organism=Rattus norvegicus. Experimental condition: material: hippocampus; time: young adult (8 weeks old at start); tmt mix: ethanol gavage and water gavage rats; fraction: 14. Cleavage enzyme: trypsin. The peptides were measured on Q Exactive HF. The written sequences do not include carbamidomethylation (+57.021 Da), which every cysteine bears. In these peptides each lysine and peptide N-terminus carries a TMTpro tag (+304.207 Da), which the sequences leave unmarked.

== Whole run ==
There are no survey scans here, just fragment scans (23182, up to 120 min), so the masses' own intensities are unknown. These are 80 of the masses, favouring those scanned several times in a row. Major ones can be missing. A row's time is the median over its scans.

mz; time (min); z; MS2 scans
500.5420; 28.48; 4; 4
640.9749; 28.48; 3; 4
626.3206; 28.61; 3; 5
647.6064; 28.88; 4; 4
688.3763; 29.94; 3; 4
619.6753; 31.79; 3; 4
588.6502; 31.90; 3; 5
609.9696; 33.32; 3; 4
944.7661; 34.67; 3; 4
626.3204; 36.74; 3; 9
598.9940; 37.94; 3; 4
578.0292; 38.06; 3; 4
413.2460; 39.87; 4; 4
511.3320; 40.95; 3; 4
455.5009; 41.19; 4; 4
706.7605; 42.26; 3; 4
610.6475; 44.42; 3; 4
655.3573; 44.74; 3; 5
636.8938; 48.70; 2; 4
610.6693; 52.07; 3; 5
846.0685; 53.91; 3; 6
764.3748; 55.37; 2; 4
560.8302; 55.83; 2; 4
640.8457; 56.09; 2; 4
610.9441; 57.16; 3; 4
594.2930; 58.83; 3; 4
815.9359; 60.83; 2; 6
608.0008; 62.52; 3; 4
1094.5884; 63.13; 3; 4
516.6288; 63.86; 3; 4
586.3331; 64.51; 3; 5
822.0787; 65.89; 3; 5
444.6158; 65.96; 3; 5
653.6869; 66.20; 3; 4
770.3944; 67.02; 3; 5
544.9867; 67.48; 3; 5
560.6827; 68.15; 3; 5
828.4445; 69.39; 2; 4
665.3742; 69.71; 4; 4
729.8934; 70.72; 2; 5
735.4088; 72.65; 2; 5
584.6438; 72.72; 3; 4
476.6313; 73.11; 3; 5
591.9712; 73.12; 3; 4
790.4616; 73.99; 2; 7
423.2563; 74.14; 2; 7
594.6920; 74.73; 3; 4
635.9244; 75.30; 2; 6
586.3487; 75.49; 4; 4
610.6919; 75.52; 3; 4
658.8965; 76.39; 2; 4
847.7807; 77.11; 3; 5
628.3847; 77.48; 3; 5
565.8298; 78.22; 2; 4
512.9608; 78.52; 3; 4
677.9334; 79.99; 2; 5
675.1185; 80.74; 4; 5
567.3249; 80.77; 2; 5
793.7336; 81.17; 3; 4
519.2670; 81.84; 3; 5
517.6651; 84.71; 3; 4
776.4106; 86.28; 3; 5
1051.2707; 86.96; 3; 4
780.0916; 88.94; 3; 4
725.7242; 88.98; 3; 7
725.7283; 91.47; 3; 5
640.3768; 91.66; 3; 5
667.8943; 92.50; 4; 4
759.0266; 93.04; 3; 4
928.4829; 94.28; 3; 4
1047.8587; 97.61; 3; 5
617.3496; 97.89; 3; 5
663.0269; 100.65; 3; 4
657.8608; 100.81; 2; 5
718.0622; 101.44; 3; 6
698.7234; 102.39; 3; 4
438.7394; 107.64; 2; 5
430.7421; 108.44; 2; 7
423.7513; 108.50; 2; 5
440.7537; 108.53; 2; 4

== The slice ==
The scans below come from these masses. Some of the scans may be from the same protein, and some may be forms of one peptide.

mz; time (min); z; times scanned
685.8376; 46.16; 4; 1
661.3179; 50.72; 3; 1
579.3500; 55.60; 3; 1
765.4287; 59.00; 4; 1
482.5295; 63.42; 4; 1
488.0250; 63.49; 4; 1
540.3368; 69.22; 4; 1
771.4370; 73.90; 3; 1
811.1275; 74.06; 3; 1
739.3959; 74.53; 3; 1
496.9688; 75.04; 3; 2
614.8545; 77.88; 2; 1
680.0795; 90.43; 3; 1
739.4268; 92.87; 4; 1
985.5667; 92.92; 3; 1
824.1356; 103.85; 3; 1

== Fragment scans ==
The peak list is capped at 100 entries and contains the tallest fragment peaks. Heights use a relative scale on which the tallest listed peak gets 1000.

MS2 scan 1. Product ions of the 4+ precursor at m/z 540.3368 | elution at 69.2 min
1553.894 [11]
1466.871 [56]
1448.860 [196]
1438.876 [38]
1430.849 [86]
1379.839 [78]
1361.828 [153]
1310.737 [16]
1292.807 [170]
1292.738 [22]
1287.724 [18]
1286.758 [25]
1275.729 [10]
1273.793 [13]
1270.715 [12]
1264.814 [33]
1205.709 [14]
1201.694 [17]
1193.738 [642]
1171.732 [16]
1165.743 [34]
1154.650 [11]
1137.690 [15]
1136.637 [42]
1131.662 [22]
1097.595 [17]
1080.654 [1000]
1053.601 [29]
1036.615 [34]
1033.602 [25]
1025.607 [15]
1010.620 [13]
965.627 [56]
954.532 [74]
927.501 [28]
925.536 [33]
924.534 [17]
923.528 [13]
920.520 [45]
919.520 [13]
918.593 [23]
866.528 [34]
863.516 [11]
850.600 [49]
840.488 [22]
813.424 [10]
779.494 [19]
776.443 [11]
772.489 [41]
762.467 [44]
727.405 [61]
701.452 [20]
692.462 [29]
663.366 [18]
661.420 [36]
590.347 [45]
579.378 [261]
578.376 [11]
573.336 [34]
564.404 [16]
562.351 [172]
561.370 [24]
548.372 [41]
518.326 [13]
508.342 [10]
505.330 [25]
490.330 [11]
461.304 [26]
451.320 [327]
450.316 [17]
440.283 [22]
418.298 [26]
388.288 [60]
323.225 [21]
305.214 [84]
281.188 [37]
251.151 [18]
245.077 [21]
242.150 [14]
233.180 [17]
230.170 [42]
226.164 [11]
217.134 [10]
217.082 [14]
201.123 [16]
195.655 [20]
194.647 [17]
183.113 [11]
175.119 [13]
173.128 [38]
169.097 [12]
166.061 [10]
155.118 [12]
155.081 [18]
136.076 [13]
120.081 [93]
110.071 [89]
Peaks accounted for:
451.320 → y1+ +K
226.164 → y1++
579.378 → y2+ +Q
692.462 → y3+ +L
779.494 → y4+ +S
866.528 → y5+ +S
418.298 → b1+ +I
850.600 → b2+ +K
965.627 → b3+ +D
1080.654 → b4+ +D
1193.738 → b5+ +I
1292.807 → b6+ +V
1379.839 → b7+ +S
1466.871 → b8+ +S
561.370 → y2-H2O+
562.351 → y2-NH3+
762.467 → y4-NH3+
1361.828 → b7-H2O+
1448.860 → b8-H2O+
1165.743 → a5+
1264.814 → a6+
1438.876 → a8+
173.128 → int SL-CO
183.113 → int SL-H2O
201.123 → int SL
242.150 → int LQ
663.366 → int KDD
776.443 → int KDDI
305.214 → tag ion
Candidate peptides:
- IKDDIVSSLQK (firm, 99%)
Source protein: Protein FAM81A (Fam81a, D4A7T8)

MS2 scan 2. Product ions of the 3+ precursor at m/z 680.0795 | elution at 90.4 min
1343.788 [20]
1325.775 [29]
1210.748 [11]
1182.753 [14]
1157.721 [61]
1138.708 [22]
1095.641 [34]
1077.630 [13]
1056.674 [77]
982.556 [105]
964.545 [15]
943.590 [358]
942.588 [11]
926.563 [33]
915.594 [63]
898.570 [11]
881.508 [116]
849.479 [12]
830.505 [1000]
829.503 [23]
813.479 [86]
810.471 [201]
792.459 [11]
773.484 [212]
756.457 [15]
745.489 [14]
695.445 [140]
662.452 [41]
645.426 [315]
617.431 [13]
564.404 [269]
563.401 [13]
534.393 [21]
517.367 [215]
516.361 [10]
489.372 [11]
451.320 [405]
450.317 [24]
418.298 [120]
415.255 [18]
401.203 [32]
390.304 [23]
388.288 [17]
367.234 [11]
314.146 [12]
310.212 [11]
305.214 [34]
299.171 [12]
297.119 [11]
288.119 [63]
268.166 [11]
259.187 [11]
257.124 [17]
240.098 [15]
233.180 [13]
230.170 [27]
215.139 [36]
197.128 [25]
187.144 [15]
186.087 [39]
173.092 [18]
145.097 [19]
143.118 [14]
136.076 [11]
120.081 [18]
Peaks accounted for:
451.320 → y1+ +K
564.404 → y2+ +L
695.445 → y3+ +M
810.471 → y4+ +D
881.508 → y5+ +A
982.556 → y6+ +T
1095.641 → y7+ +L
418.298 → b1+ +L
517.367 → b2+ +V
645.426 → b3+ +Q
773.484 → b4+ +Q
830.505 → b5+ +G
943.590 → b6+ +L
1056.674 → b7+ +L
1157.721 → b8+ +T
1343.788 → b10+ +AD
792.459 → y4-H2O+
964.545 → y6-H2O+
1077.630 → y7-H2O+
756.457 → b4-NH3+
813.479 → b5-NH3+
926.563 → b6-NH3+
1210.748 → b9-H2O+
1325.775 → b10-H2O+
390.304 → a1+
489.372 → a2+
617.431 → a3+
745.489 → a4+
915.594 → a6+
145.097 → int TA-CO
173.092 → int TA
186.087 → int QG
187.144 → int LT-CO
197.128 → int LT-H2O
215.139 → int LT
257.124 → int QQ
288.119 → int TAD
299.171 → int QGL
314.146 → int QQG
401.203 → int LTAD
305.214 → tag ion
Candidate peptides:
- LVQQGLLTADMLK (firm, 99%)
Source protein: ATP-dependent RNA helicase SUPV3L1, mitochondrial (Supv3l1, Q5EBA1)

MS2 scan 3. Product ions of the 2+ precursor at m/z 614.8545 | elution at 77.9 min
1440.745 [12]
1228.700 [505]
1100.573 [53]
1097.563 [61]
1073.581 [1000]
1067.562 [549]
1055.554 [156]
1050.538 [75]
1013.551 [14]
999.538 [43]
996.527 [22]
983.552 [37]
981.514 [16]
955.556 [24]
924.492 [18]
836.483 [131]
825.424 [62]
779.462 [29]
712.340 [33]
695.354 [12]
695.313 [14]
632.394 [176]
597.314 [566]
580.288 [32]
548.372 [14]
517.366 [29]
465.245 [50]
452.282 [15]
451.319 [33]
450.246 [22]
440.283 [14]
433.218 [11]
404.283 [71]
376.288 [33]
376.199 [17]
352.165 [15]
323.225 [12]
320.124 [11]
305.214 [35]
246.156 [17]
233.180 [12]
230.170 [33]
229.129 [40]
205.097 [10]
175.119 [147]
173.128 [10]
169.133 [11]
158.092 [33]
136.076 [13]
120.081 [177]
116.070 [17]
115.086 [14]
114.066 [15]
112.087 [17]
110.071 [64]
Peaks accounted for:
175.119 → y1+ +R
246.156 → y2+ +A
450.246 → y4+ +GF
597.314 → y5+ +F
712.340 → y6+ +D
825.424 → y7+ +I
404.283 → b1+ +V
517.366 → b2+ +I
632.394 → b3+ +D
779.462 → b4+ +F
836.483 → b5+ +G
983.552 → b6+ +F
158.092 → y1-NH3+
229.129 → y2-NH3+
376.199 → y3-NH3+
433.218 → y4-NH3+
580.288 → y5-NH3+
695.313 → y6-NH3+
376.288 → a1+
955.556 → a6+
1228.700 → parent+
320.124 → int DFG
352.165 → int FGF
112.087 → Imm-R-NH3
120.081 → Imm-F
305.214 → tag ion
Candidate peptides:
- VIDFGFAR (firm, 99%)
Source protein: a variant or close relative of Ribosomal protein S6 kinase alpha-1 (Rps6ka1, Q63531)

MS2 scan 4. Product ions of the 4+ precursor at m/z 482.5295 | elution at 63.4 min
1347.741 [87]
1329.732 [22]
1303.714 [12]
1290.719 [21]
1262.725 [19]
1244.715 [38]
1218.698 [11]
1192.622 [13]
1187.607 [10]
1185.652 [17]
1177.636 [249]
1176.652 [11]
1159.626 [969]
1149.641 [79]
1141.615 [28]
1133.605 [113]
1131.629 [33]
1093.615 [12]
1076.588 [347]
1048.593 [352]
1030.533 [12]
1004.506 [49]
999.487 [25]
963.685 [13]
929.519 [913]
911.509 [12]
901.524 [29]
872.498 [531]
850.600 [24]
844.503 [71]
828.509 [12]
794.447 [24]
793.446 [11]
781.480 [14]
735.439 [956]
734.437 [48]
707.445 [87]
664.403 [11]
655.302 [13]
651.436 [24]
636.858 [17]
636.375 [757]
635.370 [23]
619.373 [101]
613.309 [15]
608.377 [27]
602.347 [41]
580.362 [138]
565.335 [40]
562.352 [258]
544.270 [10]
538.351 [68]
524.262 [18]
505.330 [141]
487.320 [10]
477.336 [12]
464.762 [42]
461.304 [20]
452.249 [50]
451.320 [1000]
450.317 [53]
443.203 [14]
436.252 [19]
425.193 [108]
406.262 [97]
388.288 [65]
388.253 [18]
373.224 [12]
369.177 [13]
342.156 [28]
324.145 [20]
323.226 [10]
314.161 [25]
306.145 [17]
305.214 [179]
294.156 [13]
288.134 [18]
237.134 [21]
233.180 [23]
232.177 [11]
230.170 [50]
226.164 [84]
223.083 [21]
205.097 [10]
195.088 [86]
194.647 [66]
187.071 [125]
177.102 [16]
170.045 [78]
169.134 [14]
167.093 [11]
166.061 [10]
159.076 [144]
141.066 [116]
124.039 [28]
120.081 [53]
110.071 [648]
Peaks accounted for:
451.320 → y1+ +K
226.164 → y1++
580.362 → y2+ +E
406.262 → b1+ +T
505.330 → b2+ +V
636.375 → b3+ +M
735.439 → b4+ +V
872.498 → b5+ +H
929.519 → b6+ +G
1076.588 → b7+ +F
1177.636 → b8+ +T
1290.719 → b9+ +L
1347.741 → b10+ +G
562.352 → y2-H2O+
619.373 → y3-H2O+
487.320 → b2-H2O+
911.509 → b6-H2O+
1159.626 → b8-H2O+
636.858 → b9-H2O++
1329.732 → b10-H2O+
477.336 → a2+
608.377 → a3+
707.445 → a4+
844.503 → a5+
901.524 → a6+
1048.593 → a7+
1149.641 → a8+
1262.725 → a9+
159.076 → int GE-CO
167.093 → int HG-CO
177.102 → int GF-CO
187.071 → int GE
195.088 → int HG
205.097 → int GF
237.134 → int VH
288.134 → int GFT-H2O
294.156 → int VHG
306.145 → int GFT
342.156 → int HGF
425.193 → int MVHG
443.203 → int HGFT
110.071 → Imm-H
120.081 → Imm-F
305.214 → tag ion
Candidate peptides:
- TVMVHGFTLGEK (firm, 99%)
Source protein: Isoleucine--tRNA ligase, mitochondrial (Iars2, A0A0G2K261)

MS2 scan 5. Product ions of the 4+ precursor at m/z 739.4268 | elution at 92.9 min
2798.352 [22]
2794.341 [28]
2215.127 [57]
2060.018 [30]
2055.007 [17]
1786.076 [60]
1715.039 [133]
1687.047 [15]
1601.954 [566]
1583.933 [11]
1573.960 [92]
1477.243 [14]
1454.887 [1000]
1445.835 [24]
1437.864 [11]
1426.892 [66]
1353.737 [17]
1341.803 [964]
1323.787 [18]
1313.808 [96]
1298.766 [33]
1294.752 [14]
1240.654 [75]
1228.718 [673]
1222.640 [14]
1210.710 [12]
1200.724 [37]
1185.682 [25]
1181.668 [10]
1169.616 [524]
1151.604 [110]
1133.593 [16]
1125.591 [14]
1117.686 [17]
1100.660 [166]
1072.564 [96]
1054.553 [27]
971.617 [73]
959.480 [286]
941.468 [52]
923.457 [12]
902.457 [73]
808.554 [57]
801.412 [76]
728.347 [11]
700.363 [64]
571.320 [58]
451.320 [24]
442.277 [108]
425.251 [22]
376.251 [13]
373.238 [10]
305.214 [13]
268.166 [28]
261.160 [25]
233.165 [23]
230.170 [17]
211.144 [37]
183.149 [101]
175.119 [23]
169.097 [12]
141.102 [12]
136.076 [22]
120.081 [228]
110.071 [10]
Peaks accounted for:
175.119 → y1+ +R
442.277 → y4+ +PLG
571.320 → y5+ +E
700.363 → y6+ +E
801.412 → y7+ +T
902.457 → y8+ +T
959.480 → y9+ +G
1072.564 → y10+ +L
1169.616 → y11+ +P
1240.654 → y12+ +A
1353.737 → y13+ +L
376.251 → b1+ +A
808.554 → b2+ +K
971.617 → b3+ +Y
1100.660 → b4+ +E
1228.718 → b5+ +Q
1341.803 → b6+ +L
1454.887 → b7+ +L
1601.954 → b8+ +F
1715.039 → b9+ +L
1786.076 → b10+ +A
425.251 → y4-NH3+
941.468 → y9-H2O+
1054.553 → y10-H2O+
1151.604 → y11-H2O+
1222.640 → y12-H2O+
1210.710 → b5-H2O+
1323.787 → b6-H2O+
1437.864 → b7-NH3+
1583.933 → b8-H2O+
1200.724 → a5+
1313.808 → a6+
1426.892 → a7+
1573.960 → a8+
1687.047 → a9+
141.102 → int AP-CO
169.097 → int AP
183.149 → int PL-CO
211.144 → int PL
233.165 → int LF-CO
261.160 → int LF
268.166 → int PLG
120.081 → Imm-F
136.076 → Imm-Y
305.214 → tag ion
Candidate peptides:
- AKYEQLLFLAPLGTTEEPLGR (firm, 99%)
Source protein: Arf-GAP with GTPase, ANK repeat and PH domain-containing protein 2 (Agap2, Q8CGU4)

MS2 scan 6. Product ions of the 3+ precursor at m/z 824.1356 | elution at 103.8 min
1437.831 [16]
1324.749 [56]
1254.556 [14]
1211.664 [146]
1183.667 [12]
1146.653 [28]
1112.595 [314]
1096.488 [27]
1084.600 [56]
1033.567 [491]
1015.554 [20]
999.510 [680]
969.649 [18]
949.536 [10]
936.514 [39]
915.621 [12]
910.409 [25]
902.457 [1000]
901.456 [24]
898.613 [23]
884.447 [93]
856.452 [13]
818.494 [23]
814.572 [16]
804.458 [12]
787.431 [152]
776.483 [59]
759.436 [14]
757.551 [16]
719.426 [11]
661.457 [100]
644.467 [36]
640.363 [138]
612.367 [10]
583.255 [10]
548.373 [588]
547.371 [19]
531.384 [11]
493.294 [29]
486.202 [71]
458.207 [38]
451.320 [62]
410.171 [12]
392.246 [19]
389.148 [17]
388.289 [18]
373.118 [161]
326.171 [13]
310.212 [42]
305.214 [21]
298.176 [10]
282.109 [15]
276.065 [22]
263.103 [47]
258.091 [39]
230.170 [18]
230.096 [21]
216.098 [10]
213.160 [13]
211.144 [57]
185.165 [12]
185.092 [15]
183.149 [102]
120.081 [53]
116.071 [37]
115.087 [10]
Peaks accounted for:
451.320 → y1+ +K
548.373 → y2+ +P
661.457 → y3+ +L
776.483 → y4+ +D
936.514 → y5+ +C
1033.567 → y6+ +P
1146.653 → y7+ +L
392.246 → b1+ +S
493.294 → b2+ +T
640.363 → b3+ +F
787.431 → b4+ +F
902.457 → b5+ +D
999.510 → b6+ +P
1112.595 → b7+ +I
1211.664 → b8+ +V
1324.749 → b9+ +L
1437.831 → b10+ +L
1015.554 → y6-H2O+
884.447 → b5-H2O+
612.367 → a3+
759.436 → a4+
1084.600 → a7+
1183.667 → a8+
183.149 → int PI-CO
185.165 → int IV-CO
211.144 → int PI
213.160 → int IV
230.096 → int PC-CO
258.091 → int PC
263.103 → int FD
276.065 → int CD
310.212 → int PIV
326.171 → int DPI
373.118 → int PCD
389.148 → int CDL
410.171 → int FFD
486.202 → int LPCD
583.255 → int PCDLP
120.081 → Imm-F
305.214 → tag ion
Candidate peptides:
- STFFDPIVLLPCDLPK (firm, 99%)
Source protein: 1-acylglycerol-3-phosphate O-acyltransferase 7 (Lysophosphatidic acid acyltransferase, eta) (Predicted) (Lpcat4, A6HP43)

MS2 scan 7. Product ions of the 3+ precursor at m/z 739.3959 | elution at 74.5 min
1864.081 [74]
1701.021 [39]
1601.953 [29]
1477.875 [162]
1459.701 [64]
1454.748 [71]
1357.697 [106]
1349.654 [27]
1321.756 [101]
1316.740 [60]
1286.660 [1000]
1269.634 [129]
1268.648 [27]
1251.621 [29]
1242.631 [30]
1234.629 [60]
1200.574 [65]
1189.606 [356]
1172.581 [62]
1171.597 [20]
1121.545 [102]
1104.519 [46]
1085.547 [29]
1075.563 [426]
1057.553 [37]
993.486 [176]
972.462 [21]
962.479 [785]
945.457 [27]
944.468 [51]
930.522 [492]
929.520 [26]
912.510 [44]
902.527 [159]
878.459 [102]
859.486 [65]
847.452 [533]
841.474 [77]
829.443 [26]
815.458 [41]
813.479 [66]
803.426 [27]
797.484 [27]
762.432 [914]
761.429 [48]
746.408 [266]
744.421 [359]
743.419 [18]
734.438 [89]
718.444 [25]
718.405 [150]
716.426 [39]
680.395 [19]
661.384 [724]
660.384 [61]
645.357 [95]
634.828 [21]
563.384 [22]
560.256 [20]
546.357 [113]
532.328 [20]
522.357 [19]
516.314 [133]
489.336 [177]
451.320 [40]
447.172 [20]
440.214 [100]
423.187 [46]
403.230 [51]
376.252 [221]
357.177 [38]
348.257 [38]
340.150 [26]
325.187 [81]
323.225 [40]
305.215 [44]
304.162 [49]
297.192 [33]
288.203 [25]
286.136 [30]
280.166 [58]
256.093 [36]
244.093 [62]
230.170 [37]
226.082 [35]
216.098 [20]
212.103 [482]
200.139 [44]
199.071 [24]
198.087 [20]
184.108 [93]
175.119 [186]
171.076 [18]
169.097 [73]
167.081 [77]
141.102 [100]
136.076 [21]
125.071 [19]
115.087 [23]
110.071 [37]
Peaks accounted for:
175.119 → y1+ +R
304.162 → y2+ +E
403.230 → y3+ +V
516.314 → y4+ +L
645.357 → y5+ +E
746.408 → y6+ +T
847.452 → y7+ +T
962.479 → y8+ +D
1075.563 → y9+ +I
1189.606 → y10+ +N
1286.660 → y11+ +P
1357.697 → y12+ +A
1454.748 → y13+ +P
376.252 → b1+ +A
489.336 → b2+ +L
546.357 → b3+ +G
661.384 → b4+ +D
762.432 → b5+ +T
859.486 → b6+ +P
930.522 → b7+ +A
829.443 → y7-H2O+
944.468 → y8-H2O+
945.457 → y8-NH3+
1057.553 → y9-H2O+
1171.597 → y10-H2O+
1172.581 → y10-NH3+
1268.648 → y11-H2O+
1269.634 → y11-NH3+
634.828 → y11-H2O++
744.421 → b5-H2O+
841.474 → b6-H2O+
912.510 → b7-H2O+
348.257 → a1+
734.438 → a5+
902.527 → a7+
141.102 → int PA-CO
169.097 → int PA
184.108 → int PN-CO
212.103 → int PN
325.187 → int PNI
440.214 → int PNID
447.172 → int DTTE
305.215 → tag ion
Candidate peptides:
- ALGDTPAPNIDTTELVER (firm, 99%)
Source protein: Aminopeptidase N (Anpep, P15684)

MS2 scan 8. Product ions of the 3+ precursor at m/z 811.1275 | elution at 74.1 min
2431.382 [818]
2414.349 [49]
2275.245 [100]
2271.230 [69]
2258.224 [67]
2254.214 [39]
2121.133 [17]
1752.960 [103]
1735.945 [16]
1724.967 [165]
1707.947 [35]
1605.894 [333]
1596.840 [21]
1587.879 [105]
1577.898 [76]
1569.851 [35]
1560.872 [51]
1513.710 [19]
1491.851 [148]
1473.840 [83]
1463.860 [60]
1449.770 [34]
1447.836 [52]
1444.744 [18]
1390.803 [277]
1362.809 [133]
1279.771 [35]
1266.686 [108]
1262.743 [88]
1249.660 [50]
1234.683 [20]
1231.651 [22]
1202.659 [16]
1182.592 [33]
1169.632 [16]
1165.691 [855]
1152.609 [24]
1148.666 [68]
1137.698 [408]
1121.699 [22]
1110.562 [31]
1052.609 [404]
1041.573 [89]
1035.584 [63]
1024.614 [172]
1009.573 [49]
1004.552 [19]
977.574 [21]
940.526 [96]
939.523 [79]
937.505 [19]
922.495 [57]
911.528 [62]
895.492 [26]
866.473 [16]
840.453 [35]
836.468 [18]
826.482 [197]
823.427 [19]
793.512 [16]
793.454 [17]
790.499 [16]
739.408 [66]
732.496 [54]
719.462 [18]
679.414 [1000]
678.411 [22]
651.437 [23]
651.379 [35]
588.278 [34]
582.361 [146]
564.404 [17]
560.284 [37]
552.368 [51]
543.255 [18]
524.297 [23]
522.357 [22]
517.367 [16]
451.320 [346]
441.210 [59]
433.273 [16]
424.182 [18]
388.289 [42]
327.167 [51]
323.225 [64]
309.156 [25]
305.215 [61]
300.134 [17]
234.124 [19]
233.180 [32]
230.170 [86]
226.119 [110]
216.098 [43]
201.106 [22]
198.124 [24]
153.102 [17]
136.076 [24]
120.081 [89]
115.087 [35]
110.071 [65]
Peaks accounted for:
451.320 → y1+ +K
582.361 → y2+ +M
679.414 → y3+ +P
826.482 → y4+ +F
940.526 → y5+ +N
1041.573 → y6+ +T
1169.632 → y7+ +Q
1266.686 → y8+ +P
739.408 → b3+ +YRD
840.453 → b4+ +T
939.523 → b5+ +V
1052.609 → b6+ +L
1165.691 → b7+ +L
1262.743 → b8+ +P
1390.803 → b9+ +Q
1491.851 → b10+ +T
1605.894 → b11+ +N
1752.960 → b12+ +F
1152.609 → y7-NH3+
1249.660 → y8-NH3+
895.492 → y13-H2O++
823.427 → b4-NH3+
922.495 → b5-NH3+
1035.584 → b6-NH3+
1148.666 → b7-NH3+
1473.840 → b10-H2O+
1587.879 → b11-H2O+
1735.945 → b12-NH3+
911.528 → a5+
1024.614 → a6+
1137.698 → a7+
1362.809 → a9+
1463.860 → a10+
1577.898 → a11+
1724.967 → a12+
2431.382 → parent+
198.124 → int PQ-CO
216.098 → int TN
226.119 → int PQ
309.156 → int PQT-H2O
327.167 → int PQT
441.210 → int PQTN
588.278 → int PQTNF
120.081 → Imm-F
136.076 → Imm-Y
305.215 → tag ion
Candidate peptides:
- YRDTVLLPQTNFPMK (firm, 99%)
Source protein: Isoleucine--tRNA ligase, mitochondrial (Iars2, A0A0G2K261)

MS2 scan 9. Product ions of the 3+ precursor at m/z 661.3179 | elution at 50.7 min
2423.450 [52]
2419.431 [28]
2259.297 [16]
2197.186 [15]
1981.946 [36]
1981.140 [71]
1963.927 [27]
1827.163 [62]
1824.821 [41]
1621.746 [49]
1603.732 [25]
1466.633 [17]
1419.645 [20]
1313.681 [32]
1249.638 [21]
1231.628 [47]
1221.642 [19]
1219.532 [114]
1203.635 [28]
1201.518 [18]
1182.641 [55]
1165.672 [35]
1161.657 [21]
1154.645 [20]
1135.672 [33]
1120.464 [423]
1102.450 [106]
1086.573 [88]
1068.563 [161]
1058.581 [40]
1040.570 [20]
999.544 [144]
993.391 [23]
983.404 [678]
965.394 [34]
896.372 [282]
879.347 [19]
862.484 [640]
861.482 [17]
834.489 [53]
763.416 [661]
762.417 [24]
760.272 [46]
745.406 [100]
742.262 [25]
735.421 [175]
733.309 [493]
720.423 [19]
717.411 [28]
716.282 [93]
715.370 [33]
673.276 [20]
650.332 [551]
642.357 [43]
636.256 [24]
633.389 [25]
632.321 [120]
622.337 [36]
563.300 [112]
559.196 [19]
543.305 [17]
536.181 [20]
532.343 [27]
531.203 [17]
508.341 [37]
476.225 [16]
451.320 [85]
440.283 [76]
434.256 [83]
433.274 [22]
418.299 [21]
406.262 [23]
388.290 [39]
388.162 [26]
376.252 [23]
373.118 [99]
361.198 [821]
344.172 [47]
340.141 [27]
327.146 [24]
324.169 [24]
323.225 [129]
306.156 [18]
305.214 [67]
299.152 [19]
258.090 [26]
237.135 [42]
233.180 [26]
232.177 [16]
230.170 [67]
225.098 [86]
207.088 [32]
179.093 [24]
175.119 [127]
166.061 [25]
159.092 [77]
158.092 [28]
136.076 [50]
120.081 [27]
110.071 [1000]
Peaks accounted for:
175.119 → y1+ +R
361.198 → y2+ +W
476.225 → y3+ +D
636.256 → y4+ +C
733.309 → y5+ +P
896.372 → y6+ +Y
983.404 → y7+ +S
1120.464 → y8+ +H
1219.532 → y9+ +V
1419.645 → y11+ +SI
434.256 → b1+ +E
563.300 → b2+ +E
650.332 → b3+ +S
763.416 → b4+ +I
862.484 → b5+ +V
999.544 → b6+ +H
1086.573 → b7+ +S
1249.638 → b8+ +Y
1621.746 → b11+ +PCD
158.092 → y1-NH3+
344.172 → y2-NH3+
716.282 → y5-NH3+
879.347 → y6-NH3+
965.394 → y7-H2O+
1102.450 → y8-H2O+
1201.518 → y9-H2O+
632.321 → b3-H2O+
745.406 → b4-H2O+
1068.563 → b7-H2O+
1231.628 → b8-H2O+
1603.732 → b11-H2O+
406.262 → a1+
622.337 → a3+
735.421 → a4+
834.489 → a5+
1058.581 → a7+
1221.642 → a8+
1981.946 → parent+
207.088 → int HS-H2O
225.098 → int HS
237.135 → int VH
258.090 → int PC
306.156 → int VHS-H2O
324.169 → int VHS
373.118 → int PCD
388.162 → int HSY
536.181 → int YPCD
559.196 → int PCDW
110.071 → Imm-H
136.076 → Imm-Y
159.092 → Imm-W
305.214 → tag ion
Candidate peptides:
- EESIVHSYPCDWR (firm, 99%)
Source protein: Isoleucine--tRNA ligase, mitochondrial (Iars2, A0A0G2K261)

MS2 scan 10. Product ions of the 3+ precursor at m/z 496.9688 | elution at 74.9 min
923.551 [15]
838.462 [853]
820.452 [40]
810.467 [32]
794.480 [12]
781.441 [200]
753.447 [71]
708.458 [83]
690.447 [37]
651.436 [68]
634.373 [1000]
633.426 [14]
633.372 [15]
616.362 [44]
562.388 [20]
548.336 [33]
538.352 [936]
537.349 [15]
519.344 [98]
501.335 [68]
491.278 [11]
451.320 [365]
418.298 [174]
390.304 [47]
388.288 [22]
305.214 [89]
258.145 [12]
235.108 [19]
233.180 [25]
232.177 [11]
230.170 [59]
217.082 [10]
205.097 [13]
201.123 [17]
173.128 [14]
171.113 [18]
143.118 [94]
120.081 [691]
Peaks accounted for:
451.320 → y1+ +K
538.352 → y2+ +S
651.436 → y3+ +L
708.458 → y4+ +G
418.298 → b1+ +L
519.344 → b2+ +T
634.373 → b3+ +D
781.441 → b4+ +F
838.462 → b5+ +G
633.426 → y3-H2O+
690.447 → y4-H2O+
501.335 → b2-H2O+
616.362 → b3-H2O+
820.452 → b5-H2O+
390.304 → a1+
753.447 → a4+
810.467 → a5+
143.118 → int GL-CO
171.113 → int GL
173.128 → int LS-CO
201.123 → int LS
205.097 → int FG
217.082 → int TD
258.145 → int GLS
120.081 → Imm-F
305.214 → tag ion
Candidate peptides:
- LTDFGLSK (tentative, 60%)
- ITDFGLSK (tentative, 40%)
Source protein: Ribosomal protein S6 kinase alpha-1 (Rps6ka1, Q63531) (or a close relative)

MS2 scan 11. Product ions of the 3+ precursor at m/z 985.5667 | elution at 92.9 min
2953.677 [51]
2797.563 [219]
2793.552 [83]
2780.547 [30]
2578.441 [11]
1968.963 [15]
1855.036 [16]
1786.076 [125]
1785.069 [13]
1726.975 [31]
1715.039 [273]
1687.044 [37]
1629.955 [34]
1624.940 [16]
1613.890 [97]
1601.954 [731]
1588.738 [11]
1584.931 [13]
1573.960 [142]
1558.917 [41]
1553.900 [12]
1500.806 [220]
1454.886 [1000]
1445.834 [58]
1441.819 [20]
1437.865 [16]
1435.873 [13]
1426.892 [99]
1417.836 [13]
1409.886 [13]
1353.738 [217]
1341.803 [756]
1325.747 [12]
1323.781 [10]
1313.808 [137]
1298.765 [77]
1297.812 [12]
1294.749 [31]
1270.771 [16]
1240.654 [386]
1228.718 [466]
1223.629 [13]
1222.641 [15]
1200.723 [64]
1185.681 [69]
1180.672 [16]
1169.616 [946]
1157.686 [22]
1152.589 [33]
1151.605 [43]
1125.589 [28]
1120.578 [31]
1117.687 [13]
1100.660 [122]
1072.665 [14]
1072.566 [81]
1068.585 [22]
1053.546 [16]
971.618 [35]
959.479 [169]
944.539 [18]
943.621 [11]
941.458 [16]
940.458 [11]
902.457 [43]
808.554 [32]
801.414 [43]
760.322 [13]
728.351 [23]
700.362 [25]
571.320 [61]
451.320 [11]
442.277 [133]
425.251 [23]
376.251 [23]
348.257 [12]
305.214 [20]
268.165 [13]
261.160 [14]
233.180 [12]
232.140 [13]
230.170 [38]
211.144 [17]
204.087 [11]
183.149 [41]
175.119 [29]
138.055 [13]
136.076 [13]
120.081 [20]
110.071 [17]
Same neutral mass as scan 5, in a different charge state and at about the same time. The peaks in common include scan 5's y6+, y7+, y8+, y9+, y10+, y11+, y12+ and y13+.
Peaks accounted for:
175.119 → y1+ +R
232.140 → y2+ +G
442.277 → y4+ +PL
571.320 → y5+ +E
700.362 → y6+ +E
801.414 → y7+ +T
902.457 → y8+ +T
959.479 → y9+ +G
1072.566 → y10+ +L
1169.616 → y11+ +P
1240.654 → y12+ +A
1353.738 → y13+ +L
1500.806 → y14+ +F
1613.890 → y15+ +L
1726.975 → y16+ +L
1855.036 → y17+ +Q
376.251 → b1+ +A
808.554 → b2+ +K
971.618 → b3+ +Y
1100.660 → b4+ +E
1228.718 → b5+ +Q
1341.803 → b6+ +L
1454.886 → b7+ +L
1601.954 → b8+ +F
1715.039 → b9+ +L
1786.076 → b10+ +A
425.251 → y4-NH3+
1151.605 → y11-H2O+
1152.589 → y11-NH3+
1222.641 → y12-H2O+
1223.629 → y12-NH3+
1323.781 → b6-H2O+
1437.865 → b7-NH3+
1584.931 → b8-NH3+
348.257 → a1+
943.621 → a3+
1072.665 → a4+
1200.723 → a5+
1313.808 → a6+
1426.892 → a7+
1573.960 → a8+
1687.044 → a9+
183.149 → int PL-CO
211.144 → int PL
261.160 → int LF
268.165 → int PLG
120.081 → Imm-F
136.076 → Imm-Y
305.214 → tag ion
Candidate peptides:
- AKYEQLLFLAPLGTTEEPLGR (firm, 99%)
Source protein: Arf-GAP with GTPase, ANK repeat and PH domain-containing protein 2 (Agap2, Q8CGU4)

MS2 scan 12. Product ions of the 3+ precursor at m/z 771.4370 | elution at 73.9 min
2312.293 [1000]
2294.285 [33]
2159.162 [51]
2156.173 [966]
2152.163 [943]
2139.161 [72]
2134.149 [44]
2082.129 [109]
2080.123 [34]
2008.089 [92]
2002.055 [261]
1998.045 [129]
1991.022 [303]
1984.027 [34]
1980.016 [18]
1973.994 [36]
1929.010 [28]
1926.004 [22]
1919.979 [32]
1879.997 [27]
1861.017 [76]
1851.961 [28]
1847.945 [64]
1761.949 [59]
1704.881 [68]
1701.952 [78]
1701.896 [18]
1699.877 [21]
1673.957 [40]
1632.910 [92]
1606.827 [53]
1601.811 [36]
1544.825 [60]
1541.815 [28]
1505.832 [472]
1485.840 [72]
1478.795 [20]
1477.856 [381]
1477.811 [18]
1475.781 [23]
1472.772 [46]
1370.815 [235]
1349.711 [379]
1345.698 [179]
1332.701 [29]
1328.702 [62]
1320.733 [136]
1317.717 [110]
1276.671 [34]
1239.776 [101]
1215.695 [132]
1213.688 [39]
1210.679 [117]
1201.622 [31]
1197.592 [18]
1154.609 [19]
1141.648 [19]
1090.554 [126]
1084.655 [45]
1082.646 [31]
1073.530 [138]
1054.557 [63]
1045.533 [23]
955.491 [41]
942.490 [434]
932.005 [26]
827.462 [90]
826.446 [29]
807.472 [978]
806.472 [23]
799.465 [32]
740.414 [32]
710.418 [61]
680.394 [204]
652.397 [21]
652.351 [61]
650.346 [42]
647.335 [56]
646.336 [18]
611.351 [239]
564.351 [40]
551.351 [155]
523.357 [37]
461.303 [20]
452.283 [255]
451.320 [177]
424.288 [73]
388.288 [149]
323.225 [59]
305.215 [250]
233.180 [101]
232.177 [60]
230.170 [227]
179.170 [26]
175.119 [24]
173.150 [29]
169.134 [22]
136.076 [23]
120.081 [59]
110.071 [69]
Peaks accounted for:
451.320 → y1+ +K
611.351 → y2+ +C
710.418 → y3+ +V
807.472 → y4+ +P
1239.776 → y5+ +K
1370.815 → y6+ +M
1485.840 → y7+ +D
1632.910 → y8+ +F
1761.949 → y9+ +E
1861.017 → y10+ +V
452.283 → b1+ +F
551.351 → b2+ +V
680.394 → b3+ +E
827.462 → b4+ +F
942.490 → b5+ +D
1073.530 → b6+ +M
1505.832 → b7+ +K
1701.952 → b9+ +PV
424.288 → a1+
523.357 → a2+
652.397 → a3+
799.465 → a4+
1045.533 → a6+
1673.957 → a9+
2312.293 → parent+
826.446 → int FDMK
120.081 → Imm-F
305.215 → tag ion
Candidate peptides:
- FVEFDMKPVCK (firm, 99%)
Source protein: LIM and senescent cell antigen-like-containing domain protein (Lims2, A0A0G2KAE1)

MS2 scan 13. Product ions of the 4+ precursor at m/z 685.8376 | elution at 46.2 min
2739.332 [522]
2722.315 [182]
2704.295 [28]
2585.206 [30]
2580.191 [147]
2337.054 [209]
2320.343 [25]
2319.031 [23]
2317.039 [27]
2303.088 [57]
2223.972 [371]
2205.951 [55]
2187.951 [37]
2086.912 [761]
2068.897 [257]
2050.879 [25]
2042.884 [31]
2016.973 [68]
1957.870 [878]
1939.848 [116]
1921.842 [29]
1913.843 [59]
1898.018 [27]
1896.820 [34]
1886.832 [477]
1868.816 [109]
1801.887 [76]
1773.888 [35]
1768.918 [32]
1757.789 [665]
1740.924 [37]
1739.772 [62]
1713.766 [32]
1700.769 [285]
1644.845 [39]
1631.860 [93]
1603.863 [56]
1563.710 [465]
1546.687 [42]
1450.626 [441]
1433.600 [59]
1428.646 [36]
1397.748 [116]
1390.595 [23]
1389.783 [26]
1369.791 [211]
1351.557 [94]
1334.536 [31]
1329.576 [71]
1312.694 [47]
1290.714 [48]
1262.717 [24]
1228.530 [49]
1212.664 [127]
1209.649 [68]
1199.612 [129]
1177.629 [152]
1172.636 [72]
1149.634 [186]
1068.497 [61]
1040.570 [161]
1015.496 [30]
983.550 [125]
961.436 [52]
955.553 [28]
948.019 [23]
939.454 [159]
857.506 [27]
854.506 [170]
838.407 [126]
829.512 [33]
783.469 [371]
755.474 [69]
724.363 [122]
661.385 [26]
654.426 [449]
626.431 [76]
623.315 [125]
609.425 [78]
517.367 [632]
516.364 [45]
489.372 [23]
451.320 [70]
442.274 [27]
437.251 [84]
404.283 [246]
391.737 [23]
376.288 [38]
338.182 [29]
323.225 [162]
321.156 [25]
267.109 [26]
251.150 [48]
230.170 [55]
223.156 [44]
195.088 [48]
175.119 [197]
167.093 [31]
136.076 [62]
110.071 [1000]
Peaks accounted for: nothing assigned
Candidate peptides: no peptide assigned

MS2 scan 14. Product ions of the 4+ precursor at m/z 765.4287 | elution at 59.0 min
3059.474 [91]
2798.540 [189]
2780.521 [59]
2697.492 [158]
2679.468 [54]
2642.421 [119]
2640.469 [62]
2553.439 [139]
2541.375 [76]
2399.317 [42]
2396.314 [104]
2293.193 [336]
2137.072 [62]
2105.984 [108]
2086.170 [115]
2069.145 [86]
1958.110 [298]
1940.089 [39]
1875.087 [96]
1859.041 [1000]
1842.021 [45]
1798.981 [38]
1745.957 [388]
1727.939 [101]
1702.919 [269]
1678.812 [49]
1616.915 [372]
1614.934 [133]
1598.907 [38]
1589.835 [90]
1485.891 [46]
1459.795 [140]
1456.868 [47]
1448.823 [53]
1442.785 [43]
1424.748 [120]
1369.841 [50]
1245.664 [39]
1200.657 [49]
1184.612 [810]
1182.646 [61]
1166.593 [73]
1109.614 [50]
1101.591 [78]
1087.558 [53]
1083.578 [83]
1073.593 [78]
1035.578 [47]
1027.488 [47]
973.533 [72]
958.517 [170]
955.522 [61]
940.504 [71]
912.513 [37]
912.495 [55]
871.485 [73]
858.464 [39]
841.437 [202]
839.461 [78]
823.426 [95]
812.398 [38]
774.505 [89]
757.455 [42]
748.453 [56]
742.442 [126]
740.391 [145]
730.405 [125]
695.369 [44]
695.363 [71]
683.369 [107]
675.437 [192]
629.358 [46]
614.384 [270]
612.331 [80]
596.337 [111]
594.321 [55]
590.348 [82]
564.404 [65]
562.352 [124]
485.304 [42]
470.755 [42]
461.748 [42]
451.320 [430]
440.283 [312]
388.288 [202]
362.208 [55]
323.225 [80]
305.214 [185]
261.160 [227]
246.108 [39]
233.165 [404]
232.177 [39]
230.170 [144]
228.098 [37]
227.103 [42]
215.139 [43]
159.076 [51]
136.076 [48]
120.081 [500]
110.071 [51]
Peaks accounted for:
451.320 → y1+ +K
614.384 → y2+ +Y
742.442 → y3+ +Q
871.485 → y4+ +E
958.517 → y5+ +S
1087.558 → y6+ +E
1184.612 → y7+ +P
1616.915 → y8+ +K
1745.957 → y9+ +E
1859.041 → y10+ +L
1958.110 → y11+ +V
2086.170 → y12+ +Q
973.533 → b6+
1101.591 → b7+ +Q
1200.657 → b8+ +V
1442.785 → b10+ +LE
1875.087 → b11+ +K
940.504 → y5-H2O+
470.755 → y5-H2O++
1166.593 → y7-H2O+
1598.907 → y8-H2O+
1727.939 → y9-H2O+
1842.021 → y10-NH3+
1940.089 → y11-H2O+
2069.145 → y12-NH3+
955.522 → b6-H2O+
1083.578 → b7-H2O+
1182.646 → b8-H2O+
1073.593 → a7+
159.076 → int TG
215.139 → int LT
227.103 → int PE
228.098 → int TGS-H2O
246.108 → int TGS
562.352 → int EK
675.437 → int LEK
774.505 → int VLEK
120.081 → Imm-F
136.076 → Imm-Y
305.214 → tag ion
Candidate peptides:
- FLTGSYQVLEKPESEQYK (firm, 99%)
Source protein: Arf-GAP with GTPase, ANK repeat and PH domain-containing protein 2 (Agap2, Q8CGU4)

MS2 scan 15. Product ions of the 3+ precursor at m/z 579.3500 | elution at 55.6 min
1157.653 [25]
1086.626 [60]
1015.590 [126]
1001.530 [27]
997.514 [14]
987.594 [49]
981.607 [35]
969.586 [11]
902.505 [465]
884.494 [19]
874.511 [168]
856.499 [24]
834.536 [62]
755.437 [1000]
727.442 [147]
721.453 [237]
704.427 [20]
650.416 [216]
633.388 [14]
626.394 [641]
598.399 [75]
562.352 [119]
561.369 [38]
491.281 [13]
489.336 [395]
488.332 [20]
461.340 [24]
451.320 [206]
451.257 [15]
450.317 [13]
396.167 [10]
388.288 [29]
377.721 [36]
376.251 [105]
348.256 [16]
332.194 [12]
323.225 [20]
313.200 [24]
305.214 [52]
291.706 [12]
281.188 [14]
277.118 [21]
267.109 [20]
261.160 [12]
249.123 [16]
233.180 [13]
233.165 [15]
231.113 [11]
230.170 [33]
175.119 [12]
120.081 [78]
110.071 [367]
Peaks accounted for:
451.320 → y1+ +K
650.416 → y3+ +AQ
721.453 → y4+ +A
834.536 → y5+ +L
981.607 → y6+ +F
376.251 → b1+ +A
489.336 → b2+ +I
626.394 → b3+ +H
755.437 → b4+ +E
902.505 → b5+ +F
1015.590 → b6+ +L
1086.626 → b7+ +A
1157.653 → b8+ +A
561.369 → y2-H2O+
562.352 → y2-NH3+
633.388 → y3-NH3+
704.427 → y4-NH3+
884.494 → b5-H2O+
348.256 → a1+
461.340 → a2+
598.399 → a3+
727.442 → a4+
874.511 → a5+
987.594 → a6+
233.165 → int FL-CO
249.123 → int EF-CO
261.160 → int FL
267.109 → int HE
277.118 → int EF
110.071 → Imm-H
120.081 → Imm-F
305.214 → tag ion
Candidate peptides:
- AIHEFLAAQK (firm, 99%)
Source protein: Biorientation of chromosomes in cell division protein 1 (Bod1, Q6AYJ2)

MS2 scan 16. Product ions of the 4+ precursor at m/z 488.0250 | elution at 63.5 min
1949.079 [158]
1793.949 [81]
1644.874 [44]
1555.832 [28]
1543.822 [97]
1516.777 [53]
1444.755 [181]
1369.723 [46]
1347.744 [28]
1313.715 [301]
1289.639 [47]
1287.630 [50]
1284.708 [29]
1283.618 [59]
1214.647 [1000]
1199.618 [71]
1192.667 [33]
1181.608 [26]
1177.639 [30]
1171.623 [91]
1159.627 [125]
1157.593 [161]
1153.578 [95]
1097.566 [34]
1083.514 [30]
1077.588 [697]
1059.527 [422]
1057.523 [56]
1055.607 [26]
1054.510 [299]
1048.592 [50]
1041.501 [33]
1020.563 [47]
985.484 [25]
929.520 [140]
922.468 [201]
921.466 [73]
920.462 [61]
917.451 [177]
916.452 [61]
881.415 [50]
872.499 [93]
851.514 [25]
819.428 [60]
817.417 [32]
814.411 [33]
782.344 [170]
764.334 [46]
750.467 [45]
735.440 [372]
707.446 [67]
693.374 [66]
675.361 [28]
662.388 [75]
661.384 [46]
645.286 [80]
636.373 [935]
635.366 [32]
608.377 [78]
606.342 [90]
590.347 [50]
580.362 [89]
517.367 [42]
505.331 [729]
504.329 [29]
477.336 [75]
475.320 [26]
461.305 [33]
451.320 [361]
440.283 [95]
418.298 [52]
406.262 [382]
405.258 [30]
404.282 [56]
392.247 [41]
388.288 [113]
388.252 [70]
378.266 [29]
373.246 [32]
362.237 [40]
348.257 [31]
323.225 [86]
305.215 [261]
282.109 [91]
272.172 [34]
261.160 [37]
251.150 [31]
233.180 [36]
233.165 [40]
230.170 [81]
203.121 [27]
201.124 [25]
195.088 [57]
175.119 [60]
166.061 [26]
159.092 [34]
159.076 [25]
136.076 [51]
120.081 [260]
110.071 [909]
Peaks accounted for: nothing assigned
Candidate peptides: not identified

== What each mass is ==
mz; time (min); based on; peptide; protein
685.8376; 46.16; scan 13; unassigned; -
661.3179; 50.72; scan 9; EESIVHSYPCDWR; Iars2
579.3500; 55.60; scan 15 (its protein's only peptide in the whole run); AIHEFLAAQK; Bod1 (rests on one peptide)
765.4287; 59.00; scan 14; FLTGSYQVLEKPESEQYK; Agap2
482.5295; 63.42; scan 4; TVMVHGFTLGEK; Iars2
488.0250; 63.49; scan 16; unassigned; -
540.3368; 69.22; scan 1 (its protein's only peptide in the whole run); IKDDIVSSLQK; Fam81a (rests on one peptide)
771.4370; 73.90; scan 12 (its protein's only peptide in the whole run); FVEFDMKPVCK; Lims2 (rests on one peptide)
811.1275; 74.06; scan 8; YRDTVLLPQTNFPMK; Iars2
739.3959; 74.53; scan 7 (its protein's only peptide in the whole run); ALGDTPAPNIDTTELVER; Anpep (rests on one peptide)
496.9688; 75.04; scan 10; LTDFGLSK (I or L uncertain); Rps6ka1 (or a close relative)
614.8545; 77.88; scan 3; VIDFGFAR; a variant or close relative of Rps6ka1
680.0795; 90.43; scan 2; LVQQGLLTADMLK; Supv3l1
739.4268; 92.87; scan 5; AKYEQLLFLAPLGTTEEPLGR; Agap2
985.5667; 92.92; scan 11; AKYEQLLFLAPLGTTEEPLGR; Agap2
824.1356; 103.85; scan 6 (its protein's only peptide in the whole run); STFFDPIVLLPCDLPK; Lpcat4 (rests on one peptide)

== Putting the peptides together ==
- Scans 3 and 10: 2 peptides of Ribosomal protein S6 kinase alpha-1 (Rps6ka1, Q63531) or of its close relatives.
- Scans 4, 8 and 9: 3 peptides of Isoleucine--tRNA ligase, mitochondrial (Iars2, A0A0G2K261). These scans cover residues 60-74, 456-468 and 650-661 of its 986 residues.
- Scans 5, 11 and 14: 2 peptides of Arf-GAP with GTPase, ANK repeat and PH domain-containing protein 2 (Agap2, Q8CGU4). These scans cover residues 420-437 and 1030-1050 of its 1186 residues.